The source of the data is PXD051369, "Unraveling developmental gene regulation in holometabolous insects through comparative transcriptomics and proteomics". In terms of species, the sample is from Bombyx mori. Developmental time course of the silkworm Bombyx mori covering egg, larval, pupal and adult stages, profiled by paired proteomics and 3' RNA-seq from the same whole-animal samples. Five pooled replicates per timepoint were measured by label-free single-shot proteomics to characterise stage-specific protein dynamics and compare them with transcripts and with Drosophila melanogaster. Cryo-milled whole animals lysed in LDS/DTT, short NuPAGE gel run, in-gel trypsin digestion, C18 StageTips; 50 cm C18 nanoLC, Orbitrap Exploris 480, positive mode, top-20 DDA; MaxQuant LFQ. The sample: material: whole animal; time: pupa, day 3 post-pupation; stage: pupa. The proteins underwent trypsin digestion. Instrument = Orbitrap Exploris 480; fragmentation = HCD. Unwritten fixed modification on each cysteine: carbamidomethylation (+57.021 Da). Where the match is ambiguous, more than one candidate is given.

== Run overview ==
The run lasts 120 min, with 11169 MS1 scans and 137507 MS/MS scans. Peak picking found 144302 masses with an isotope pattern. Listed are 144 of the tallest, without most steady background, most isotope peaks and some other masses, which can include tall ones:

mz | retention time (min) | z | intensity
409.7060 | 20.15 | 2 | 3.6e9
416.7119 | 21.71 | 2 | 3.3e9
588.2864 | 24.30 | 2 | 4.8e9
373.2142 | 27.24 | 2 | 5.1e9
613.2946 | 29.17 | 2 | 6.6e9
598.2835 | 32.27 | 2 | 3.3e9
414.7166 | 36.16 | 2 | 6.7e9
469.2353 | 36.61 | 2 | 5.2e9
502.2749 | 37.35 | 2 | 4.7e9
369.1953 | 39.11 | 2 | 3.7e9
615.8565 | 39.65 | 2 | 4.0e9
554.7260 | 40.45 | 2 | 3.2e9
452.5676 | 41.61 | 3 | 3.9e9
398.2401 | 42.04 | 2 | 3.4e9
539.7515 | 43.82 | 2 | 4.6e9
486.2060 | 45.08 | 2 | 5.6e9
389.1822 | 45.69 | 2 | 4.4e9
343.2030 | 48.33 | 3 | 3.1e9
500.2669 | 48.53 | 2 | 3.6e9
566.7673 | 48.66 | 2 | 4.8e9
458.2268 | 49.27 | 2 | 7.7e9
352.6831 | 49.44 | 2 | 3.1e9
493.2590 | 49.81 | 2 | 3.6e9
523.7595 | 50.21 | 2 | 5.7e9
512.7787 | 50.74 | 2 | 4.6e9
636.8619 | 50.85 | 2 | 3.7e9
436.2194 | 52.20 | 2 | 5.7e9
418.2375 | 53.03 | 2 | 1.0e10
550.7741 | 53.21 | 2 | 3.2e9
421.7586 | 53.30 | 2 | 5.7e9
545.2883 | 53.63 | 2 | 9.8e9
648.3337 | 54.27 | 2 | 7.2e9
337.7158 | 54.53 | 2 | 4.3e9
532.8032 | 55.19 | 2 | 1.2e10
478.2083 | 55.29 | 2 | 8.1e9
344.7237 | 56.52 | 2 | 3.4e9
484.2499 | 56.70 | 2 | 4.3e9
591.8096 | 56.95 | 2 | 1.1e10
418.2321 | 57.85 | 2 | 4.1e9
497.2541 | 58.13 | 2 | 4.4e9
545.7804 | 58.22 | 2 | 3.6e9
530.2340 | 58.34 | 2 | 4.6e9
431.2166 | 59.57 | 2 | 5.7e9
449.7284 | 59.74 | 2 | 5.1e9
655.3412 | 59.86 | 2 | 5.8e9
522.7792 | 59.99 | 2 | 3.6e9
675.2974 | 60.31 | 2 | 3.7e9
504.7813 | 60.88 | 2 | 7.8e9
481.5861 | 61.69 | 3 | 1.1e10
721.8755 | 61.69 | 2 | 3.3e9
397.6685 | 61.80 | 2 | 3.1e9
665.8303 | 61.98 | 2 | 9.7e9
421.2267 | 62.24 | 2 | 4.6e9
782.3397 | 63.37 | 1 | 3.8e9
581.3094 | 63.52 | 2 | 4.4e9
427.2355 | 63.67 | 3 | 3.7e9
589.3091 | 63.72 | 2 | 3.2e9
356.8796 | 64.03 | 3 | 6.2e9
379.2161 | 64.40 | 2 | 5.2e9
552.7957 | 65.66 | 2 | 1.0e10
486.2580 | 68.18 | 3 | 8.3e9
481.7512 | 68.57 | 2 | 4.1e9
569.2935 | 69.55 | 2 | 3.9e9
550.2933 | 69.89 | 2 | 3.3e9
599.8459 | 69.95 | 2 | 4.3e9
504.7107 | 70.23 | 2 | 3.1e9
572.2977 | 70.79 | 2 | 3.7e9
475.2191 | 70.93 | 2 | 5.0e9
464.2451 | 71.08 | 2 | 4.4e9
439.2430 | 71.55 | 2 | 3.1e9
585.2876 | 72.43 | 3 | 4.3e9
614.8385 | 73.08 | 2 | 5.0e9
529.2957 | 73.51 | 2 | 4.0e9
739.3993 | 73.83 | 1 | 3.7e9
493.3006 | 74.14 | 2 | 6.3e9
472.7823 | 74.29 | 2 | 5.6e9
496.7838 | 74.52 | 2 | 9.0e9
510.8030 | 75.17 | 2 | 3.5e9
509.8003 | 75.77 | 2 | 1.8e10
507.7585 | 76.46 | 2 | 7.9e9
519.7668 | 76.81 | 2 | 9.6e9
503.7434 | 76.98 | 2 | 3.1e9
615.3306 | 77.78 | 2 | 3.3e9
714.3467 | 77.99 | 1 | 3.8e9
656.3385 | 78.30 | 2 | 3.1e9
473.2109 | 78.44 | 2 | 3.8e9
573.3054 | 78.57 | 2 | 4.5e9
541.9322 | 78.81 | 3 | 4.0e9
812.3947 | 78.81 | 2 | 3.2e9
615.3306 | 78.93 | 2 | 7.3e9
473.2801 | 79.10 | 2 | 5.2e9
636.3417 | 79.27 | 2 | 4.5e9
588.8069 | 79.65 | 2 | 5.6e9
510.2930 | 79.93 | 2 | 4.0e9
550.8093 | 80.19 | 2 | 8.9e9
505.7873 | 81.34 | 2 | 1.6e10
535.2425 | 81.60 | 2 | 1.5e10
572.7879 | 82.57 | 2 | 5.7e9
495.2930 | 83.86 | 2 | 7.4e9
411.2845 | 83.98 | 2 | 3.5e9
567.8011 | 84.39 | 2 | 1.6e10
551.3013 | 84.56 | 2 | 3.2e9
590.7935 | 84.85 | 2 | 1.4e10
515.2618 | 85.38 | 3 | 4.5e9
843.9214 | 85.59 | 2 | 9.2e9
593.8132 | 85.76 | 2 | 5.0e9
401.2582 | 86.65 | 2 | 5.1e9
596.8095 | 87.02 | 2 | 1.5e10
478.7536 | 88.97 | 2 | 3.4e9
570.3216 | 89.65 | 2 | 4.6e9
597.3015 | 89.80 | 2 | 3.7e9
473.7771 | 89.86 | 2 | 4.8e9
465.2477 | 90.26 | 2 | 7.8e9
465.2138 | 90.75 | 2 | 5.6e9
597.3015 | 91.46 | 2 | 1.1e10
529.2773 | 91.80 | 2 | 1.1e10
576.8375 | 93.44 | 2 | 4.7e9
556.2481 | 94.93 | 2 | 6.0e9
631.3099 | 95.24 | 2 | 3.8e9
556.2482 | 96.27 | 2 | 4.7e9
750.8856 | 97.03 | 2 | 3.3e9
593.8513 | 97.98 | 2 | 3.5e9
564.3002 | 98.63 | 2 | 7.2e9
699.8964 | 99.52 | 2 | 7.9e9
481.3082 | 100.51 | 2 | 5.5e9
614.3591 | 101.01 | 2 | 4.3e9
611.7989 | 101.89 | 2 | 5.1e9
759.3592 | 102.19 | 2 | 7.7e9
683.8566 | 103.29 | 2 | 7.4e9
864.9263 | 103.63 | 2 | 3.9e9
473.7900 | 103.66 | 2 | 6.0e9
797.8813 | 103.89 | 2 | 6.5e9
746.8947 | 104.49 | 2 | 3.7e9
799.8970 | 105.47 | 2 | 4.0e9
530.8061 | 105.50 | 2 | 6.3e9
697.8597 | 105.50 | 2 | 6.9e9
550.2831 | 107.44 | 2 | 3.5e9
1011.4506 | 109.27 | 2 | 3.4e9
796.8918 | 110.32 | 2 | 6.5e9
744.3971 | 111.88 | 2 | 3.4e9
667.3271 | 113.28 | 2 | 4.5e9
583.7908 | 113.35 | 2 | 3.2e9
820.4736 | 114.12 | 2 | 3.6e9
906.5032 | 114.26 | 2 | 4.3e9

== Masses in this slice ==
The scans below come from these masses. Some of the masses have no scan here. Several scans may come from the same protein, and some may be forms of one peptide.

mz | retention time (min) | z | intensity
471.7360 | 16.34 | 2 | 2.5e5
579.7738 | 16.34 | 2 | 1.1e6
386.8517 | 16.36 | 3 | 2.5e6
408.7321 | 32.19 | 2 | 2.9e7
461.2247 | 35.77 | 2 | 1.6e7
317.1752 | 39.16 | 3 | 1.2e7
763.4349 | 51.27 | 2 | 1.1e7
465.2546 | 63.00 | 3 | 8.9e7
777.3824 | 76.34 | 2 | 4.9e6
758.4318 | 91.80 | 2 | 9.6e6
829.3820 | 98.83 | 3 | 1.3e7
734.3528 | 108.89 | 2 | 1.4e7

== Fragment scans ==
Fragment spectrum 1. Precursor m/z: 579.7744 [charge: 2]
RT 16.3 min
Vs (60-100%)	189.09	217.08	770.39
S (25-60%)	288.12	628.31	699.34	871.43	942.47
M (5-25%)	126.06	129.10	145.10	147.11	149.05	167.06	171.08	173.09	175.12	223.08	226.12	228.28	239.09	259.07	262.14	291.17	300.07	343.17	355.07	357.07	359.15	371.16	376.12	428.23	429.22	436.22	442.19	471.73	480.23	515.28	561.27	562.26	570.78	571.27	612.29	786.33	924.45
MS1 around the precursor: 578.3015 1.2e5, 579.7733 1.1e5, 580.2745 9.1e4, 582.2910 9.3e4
Matched peaks: 147.11 (y1 +K); 291.17 (y3 +SG); 428.23 (y4 +H); 628.31 (y6 +AE); 699.34 (y7 +A); 770.39 (y8 +A); 871.43 (y9 +T); 436.22 (y9(2+)); 942.47 (y10 +A); 471.73 (y10(2+)); 217.08 (b2 +SE); 288.12 (b3 +A); 129.10 (y1-H2O); 924.45 (y10-H2O); 371.16 (b4-H2O); 442.19 (b5-H2O); 189.09 (a2); 571.27 (p-NH3(2+)); 145.10 (internal-AT-CO); 173.09 (internal-AT)
Sequence: SEATAAAEHSGK 99%

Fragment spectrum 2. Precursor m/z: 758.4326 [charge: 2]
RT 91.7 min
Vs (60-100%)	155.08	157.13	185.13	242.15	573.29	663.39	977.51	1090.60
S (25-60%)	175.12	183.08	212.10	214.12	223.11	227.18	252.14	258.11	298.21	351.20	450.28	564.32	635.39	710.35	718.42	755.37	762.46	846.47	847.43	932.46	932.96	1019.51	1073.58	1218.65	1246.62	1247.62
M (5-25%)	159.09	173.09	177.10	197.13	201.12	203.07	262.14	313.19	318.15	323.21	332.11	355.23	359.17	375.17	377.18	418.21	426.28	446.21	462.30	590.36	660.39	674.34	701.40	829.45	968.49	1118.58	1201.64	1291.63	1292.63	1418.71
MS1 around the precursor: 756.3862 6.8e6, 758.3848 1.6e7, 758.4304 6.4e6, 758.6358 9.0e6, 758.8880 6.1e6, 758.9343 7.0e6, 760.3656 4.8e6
Matched peaks: 462.30 (y4); 590.36 (y5 +Q); 718.42 (y6 +Q); 846.47 (y7 +Q); 977.51 (y8 +M); 1090.60 (y9 +L); 1218.65 (y10 +Q); 185.13 (b2 +AL); 298.21 (b3 +L); 426.28 (b4 +Q); 829.45 (y7-NH3); 1073.58 (y9-NH3); 1201.64 (y10-NH3); 157.13 (a2); 355.23 (internal-LLQ)
Sequence: ALLQLMQQQTTLK 99%

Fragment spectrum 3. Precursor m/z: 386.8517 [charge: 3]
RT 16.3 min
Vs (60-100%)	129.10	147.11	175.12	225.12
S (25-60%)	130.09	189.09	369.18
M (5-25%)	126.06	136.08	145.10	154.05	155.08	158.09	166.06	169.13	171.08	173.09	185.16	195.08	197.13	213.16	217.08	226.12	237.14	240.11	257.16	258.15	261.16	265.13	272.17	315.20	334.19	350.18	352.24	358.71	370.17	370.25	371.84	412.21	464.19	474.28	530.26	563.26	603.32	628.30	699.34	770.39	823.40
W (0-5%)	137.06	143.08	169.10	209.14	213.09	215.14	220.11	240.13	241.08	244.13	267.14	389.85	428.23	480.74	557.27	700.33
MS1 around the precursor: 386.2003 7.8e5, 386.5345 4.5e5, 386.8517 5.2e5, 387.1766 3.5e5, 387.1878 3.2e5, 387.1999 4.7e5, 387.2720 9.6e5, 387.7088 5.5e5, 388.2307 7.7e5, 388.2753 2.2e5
The same neutral mass as scan 1, in a different charge state and at about the same time. Recurring here: scan 1's b2, y1, y4, y6, y7 and y8.
Matched peaks: 147.11 (y1 +K); 428.23 (y4 +HSG); 557.27 (y5 +E); 628.30 (y6 +A); 699.34 (y7 +A); 350.18 (y7(2+)); 770.39 (y8 +A); 217.08 (b2 +SE); 129.10 (y1-H2O); 130.09 (y1-NH3); 189.09 (a2); 226.12 (internal-ATA-H2O); 244.13 (internal-ATA)
Sequence: SEATAAAEHSGK 99%

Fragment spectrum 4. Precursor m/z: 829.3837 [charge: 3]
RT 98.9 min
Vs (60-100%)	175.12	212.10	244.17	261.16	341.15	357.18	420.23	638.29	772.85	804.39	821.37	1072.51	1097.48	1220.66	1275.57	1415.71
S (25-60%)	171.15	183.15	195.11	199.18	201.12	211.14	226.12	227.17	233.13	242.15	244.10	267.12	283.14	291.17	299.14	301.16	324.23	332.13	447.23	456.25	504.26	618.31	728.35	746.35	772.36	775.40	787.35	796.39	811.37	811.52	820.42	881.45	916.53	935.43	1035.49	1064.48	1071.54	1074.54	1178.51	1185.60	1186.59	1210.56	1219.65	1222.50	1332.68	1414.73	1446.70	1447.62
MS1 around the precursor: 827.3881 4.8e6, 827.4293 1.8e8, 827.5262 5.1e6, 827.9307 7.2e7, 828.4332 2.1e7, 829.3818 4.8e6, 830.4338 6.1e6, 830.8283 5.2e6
Matched peaks: 261.16 (y2 +NK); 618.31 (y5 +DEL); 804.39 (y6 +W); 935.43 (y7 +M); 1064.48 (y8 +E); 1178.51 (y9 +N); 1275.57 (y10 +P); 638.29 (y10(2+)); 796.39 (b6); 1097.48 (b9 +GED); 1210.56 (b10 +L); 787.35 (y6-NH3); 283.14 (a2); 341.15 (internal-PNE); 357.18 (internal-ELN)
Sequence: YFKEEVGEDLPNEMWDELNK as its M+1 isotope 90%

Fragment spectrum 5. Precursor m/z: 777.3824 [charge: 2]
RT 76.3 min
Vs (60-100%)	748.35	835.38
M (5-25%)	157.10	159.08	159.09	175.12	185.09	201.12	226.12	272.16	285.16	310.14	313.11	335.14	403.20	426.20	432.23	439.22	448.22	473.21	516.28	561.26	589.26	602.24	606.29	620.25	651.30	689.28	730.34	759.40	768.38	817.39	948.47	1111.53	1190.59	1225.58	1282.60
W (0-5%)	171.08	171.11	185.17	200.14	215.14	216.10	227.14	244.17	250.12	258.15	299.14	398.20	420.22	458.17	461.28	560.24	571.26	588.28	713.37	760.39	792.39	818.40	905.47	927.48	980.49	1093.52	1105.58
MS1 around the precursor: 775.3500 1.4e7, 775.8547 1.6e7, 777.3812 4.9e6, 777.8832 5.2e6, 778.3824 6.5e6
Matched peaks: 439.22 (y3 +YEK); 651.30 (y5 +PD); 748.35 (y6 +P); 835.38 (y7 +S); 948.47 (y8 +I); 1111.53 (y9 +Y); 1225.58 (y10 +N); 1282.60 (y11 +G); 159.08 (b2 +SA); 272.16 (b3 +L); 606.29 (b6 +GNY); 258.15 (y2-H2O); 730.34 (y6-H2O); 1093.52 (y9-H2O); 426.20 (b5-NH3); 588.28 (b6-H2O); 589.26 (b6-NH3); 244.17 (a3); 157.10 (internal-SP-CO); 171.11 (internal-LG); 185.09 (internal-SP); 201.12 (internal-IS); 285.16 (internal-LGN); 310.14 (internal-PPD); 335.14 (internal-GNY); 448.22 (internal-LGNY); 473.21 (internal-PPDY); 602.24 (internal-PPDYE)
Sequence: SALGNYISPPDYEK 99%

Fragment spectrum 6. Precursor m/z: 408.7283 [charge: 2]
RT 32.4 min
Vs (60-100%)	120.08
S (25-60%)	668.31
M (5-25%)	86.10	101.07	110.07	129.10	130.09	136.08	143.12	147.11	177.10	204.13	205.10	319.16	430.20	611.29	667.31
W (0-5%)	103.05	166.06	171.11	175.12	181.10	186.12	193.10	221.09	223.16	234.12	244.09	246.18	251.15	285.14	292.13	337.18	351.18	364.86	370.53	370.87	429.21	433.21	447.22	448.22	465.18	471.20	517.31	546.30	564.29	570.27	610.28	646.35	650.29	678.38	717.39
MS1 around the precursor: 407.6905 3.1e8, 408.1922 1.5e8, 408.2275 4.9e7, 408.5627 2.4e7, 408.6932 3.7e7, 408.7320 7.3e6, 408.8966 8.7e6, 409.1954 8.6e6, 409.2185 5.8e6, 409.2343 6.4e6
Matched peaks: 147.11 (y1 +K); 246.18 (y2 +V); 678.38 (y6); 471.20 (b4); 570.27 (b5 +V); 129.10 (y1-H2O); 130.09 (y1-NH3); 433.21 (internal-GEFV); 110.07 (Imm-H); 120.08 (Imm-F)
Sequence: HGEFVVK as its M+1 isotope 55%

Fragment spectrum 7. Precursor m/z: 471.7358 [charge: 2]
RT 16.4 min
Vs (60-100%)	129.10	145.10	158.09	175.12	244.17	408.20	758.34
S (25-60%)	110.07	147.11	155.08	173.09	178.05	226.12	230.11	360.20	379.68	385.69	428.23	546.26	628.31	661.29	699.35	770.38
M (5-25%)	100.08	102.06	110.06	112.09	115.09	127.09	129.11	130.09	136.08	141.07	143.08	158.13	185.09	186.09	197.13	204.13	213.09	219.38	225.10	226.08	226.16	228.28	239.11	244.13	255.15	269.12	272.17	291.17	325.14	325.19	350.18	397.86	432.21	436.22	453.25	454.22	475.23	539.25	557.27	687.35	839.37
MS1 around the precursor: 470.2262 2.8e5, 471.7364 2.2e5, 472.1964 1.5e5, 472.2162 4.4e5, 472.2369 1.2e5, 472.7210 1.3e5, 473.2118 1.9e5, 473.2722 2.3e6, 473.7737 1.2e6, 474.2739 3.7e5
Compared with scan 3, the neutral mass is about 216.08 Da lighter. The two peak together, so the shorter may have broken off the longer in the ion source. The peaks in common include that scan's y1, y4, y5, y6, y7, y7(2+) and y8.
Matched peaks: 147.11 (y1 +K); 204.13 (y2 +G); 291.17 (y3 +S); 428.23 (y4 +H); 557.27 (y5 +E); 628.31 (y6 +A); 699.35 (y7 +A); 350.18 (y7(2+)); 770.38 (y8 +A); 385.69 (y8(2+)); 436.22 (y9(2+) +T); 173.09 (b2 +AT); 244.13 (b3 +A); 129.10 (y1-H2O); 130.09 (y1-NH3); 539.25 (y5-H2O); 155.08 (b2-H2O); 226.12 (b3-H2O); 145.10 (a2); 102.06 (Imm-E); 110.07 (Imm-H)
Sequence: ATAAAEHSGK 99%

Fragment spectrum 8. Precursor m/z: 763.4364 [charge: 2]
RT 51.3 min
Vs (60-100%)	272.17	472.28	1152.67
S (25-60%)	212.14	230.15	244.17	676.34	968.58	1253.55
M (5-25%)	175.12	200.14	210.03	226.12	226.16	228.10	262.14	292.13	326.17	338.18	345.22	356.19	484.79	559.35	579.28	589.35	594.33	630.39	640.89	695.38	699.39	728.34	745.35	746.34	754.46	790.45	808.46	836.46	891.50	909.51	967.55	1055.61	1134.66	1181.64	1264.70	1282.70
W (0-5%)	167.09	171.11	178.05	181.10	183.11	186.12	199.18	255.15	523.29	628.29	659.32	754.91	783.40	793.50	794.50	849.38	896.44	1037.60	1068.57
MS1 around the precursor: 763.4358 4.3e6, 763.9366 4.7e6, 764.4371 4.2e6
Matched peaks: 244.17 (y2 +PK); 345.22 (y3 +T); 559.35 (y5 +TL); 630.39 (y6 +A); 968.58 (y9 +PQL); 484.79 (y9(2+)); 1055.61 (y10 +S); 1152.67 (y11 +P); 640.89 (y12(2+) +K); 783.40 (b8); 1068.57 (b11 +LAT); 1181.64 (b12 +L); 1282.70 (b13 +T); 226.16 (y2-H2O); 1037.60 (y10-H2O); 1134.66 (y11-H2O); 228.10 (b3-H2O); 356.19 (b4-H2O); 1264.70 (b13-H2O); 754.91 (p-NH3(2+)); 523.29 (internal-PSPQL); 594.33 (internal-PSPQLA)
Sequence: GSTKPSPQLATLTPK 99%

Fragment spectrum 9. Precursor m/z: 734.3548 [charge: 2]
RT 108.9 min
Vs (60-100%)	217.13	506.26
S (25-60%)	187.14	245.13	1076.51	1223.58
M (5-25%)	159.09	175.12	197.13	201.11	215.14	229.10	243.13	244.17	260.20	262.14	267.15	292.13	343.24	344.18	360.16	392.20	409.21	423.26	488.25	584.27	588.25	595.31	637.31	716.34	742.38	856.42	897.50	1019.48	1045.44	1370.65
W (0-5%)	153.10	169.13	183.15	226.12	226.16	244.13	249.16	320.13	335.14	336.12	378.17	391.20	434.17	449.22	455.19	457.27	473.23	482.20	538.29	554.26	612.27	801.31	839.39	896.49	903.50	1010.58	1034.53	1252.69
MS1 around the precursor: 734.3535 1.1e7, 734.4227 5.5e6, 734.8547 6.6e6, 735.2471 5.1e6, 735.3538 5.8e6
Matched peaks: 260.20 (y2 +LK); 423.26 (y3 +Y); 538.29 (y4 +D); 595.31 (y5 +G); 742.38 (y6 +F); 856.42 (y7 +N); 1019.48 (y8 +Y); 1076.51 (y9 +G); 1223.58 (y10 +F); 1370.65 (y11 +F); 245.13 (b2 +PF); 392.20 (b3 +F); 449.22 (b4 +G); 1045.44 (b9); 839.39 (y7-NH3); 217.13 (a2); 320.13 (internal-FGD); 335.14 (internal-GYN); 336.12 (internal-GDY); 434.17 (internal-NFGD); 482.20 (internal-FGYN)
Sequence: PFFGYNFGDYLK 99%

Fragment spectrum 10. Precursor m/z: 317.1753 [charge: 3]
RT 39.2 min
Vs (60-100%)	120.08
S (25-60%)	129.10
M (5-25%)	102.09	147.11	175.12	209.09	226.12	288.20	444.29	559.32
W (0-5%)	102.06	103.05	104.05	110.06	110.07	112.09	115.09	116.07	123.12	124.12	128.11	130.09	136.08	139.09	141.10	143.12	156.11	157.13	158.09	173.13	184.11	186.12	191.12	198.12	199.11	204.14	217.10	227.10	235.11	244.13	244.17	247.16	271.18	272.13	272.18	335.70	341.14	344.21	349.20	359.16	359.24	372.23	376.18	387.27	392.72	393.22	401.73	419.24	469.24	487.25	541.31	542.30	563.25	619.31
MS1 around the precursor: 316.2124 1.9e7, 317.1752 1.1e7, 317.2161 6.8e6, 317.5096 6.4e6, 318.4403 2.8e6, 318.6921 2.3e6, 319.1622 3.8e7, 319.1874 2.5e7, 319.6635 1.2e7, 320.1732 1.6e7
Matched peaks: 175.12 (y1 +R); 288.20 (y2 +L); 387.27 (y3 +V); 444.29 (y4 +G); 559.32 (y5 +D); 344.21 (y6(2+) +K); 401.73 (y7(2+) +D); 563.25 (b5); 158.09 (y1-NH3); 271.18 (y2-NH3); 541.31 (y5-H2O); 542.30 (y5-NH3); 335.70 (y6-NH3(2+)); 392.72 (y7-H2O(2+)); 393.22 (y7-NH3(2+)); 235.11 (a2); 244.13 (internal-DK); 272.13 (internal-DGV); 359.16 (internal-DKD); 112.09 (Imm-R-NH3); 120.08 (Imm-F)
Sequence: FDKDGVLR 99%

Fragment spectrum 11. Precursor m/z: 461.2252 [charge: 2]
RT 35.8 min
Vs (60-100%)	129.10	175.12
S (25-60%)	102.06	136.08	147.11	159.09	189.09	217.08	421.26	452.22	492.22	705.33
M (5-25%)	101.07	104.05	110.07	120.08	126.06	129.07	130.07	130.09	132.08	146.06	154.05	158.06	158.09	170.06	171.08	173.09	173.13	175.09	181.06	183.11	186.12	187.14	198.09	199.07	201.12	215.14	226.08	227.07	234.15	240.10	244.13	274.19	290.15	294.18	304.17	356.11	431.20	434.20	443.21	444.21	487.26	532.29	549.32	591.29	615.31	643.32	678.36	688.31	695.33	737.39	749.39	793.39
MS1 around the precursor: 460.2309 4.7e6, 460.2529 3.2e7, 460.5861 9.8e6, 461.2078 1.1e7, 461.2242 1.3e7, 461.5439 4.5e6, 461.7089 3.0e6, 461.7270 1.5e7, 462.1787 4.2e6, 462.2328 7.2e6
Matched peaks: 175.12 (y1 +R); 274.19 (y2 +V); 421.26 (y3 +F); 549.32 (y4 +Q); 678.36 (y5 +E); 793.39 (y6 +D); 158.09 (y1-NH3); 532.29 (y4-NH3); 226.08 (b2-H2O); 227.07 (b2-NH3); 356.11 (b3-NH3); 101.07 (a1); 452.22 (p-H2O(2+)); 102.06 (Imm-E); 120.08 (Imm-F)
Sequence: QDEQFVR 99%

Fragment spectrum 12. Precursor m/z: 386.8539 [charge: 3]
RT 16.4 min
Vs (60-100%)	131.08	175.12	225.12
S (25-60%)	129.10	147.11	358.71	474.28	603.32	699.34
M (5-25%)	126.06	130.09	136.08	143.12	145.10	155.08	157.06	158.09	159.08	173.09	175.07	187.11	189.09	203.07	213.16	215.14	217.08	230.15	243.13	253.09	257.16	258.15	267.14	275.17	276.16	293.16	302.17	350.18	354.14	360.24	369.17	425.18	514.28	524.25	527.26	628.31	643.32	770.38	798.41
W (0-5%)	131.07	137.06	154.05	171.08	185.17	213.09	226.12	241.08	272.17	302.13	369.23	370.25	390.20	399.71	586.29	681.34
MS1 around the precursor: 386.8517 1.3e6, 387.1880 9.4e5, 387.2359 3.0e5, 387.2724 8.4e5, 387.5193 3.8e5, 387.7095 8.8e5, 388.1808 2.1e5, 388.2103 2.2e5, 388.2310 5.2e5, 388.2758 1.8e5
Same neutral mass as scan 1, at another charge and at about the same time. Recurring here: that scan's b2, y1, y6, y7 and y8.
Matched peaks: 147.11 (y1 +K); 628.31 (y6); 699.34 (y7 +A); 770.38 (y8 +A); 217.08 (b2 +SE); 129.10 (y1-H2O); 130.09 (y1-NH3); 187.11 (y2-NH3); 681.34 (y7-H2O); 189.09 (a2)
Sequence: SEATAAAEHSGK 90%

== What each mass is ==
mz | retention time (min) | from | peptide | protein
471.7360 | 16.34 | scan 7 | ATAAAEHSGK | Phosphoenolpyruvate carboxykinase [GTP] (Q1HPM2)
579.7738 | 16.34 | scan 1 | SEATAAAEHSGK | Phosphoenolpyruvate carboxykinase [GTP] (Q1HPM2)
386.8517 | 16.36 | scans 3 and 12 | SEATAAAEHSGK | Phosphoenolpyruvate carboxykinase [GTP] (Q1HPM2)
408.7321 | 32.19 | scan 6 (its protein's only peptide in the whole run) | HGEFVVK as its M+1 isotope (uncertain) | LYR motif-containing protein 5 (A0A8R2APE2), if the peptide is right (rests on one peptide)
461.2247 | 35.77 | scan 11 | QDEQFVR | Phosphoenolpyruvate carboxykinase [GTP] (Q1HPM2)
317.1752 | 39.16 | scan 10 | FDKDGVLR | Phosphoenolpyruvate carboxykinase [GTP] (Q1HPM2)
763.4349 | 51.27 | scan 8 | GSTKPSPQLATLTPK | Phosphoenolpyruvate carboxykinase [GTP] (Q1HPM2)
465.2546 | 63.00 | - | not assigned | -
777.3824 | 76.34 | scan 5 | SALGNYISPPDYEK | Phosphoenolpyruvate carboxykinase [GTP] (Q1HPM2)
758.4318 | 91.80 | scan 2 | ALLQLMQQQTTLK | Phosphoenolpyruvate carboxykinase [GTP] (Q1HPM2)
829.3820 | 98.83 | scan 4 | YFKEEVGEDLPNEMWDELNK as its M+1 isotope | Phosphoenolpyruvate carboxykinase [GTP] (Q1HPM2)
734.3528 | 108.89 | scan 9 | PFFGYNFGDYLK | Phosphoenolpyruvate carboxykinase [GTP] (Q1HPM2)

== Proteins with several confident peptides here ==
- Scans 1, 2, 3, 4, 5, 7, 8, 9, 10, 11 and 12: 9 peptides of Phosphoenolpyruvate carboxykinase [GTP] (733130, Q1HPM2). These scans cover residues 30-44, 73-85, 130-143, 205-211, 331-338, 473-484, 495-506 and 605-624 of its 635 residues.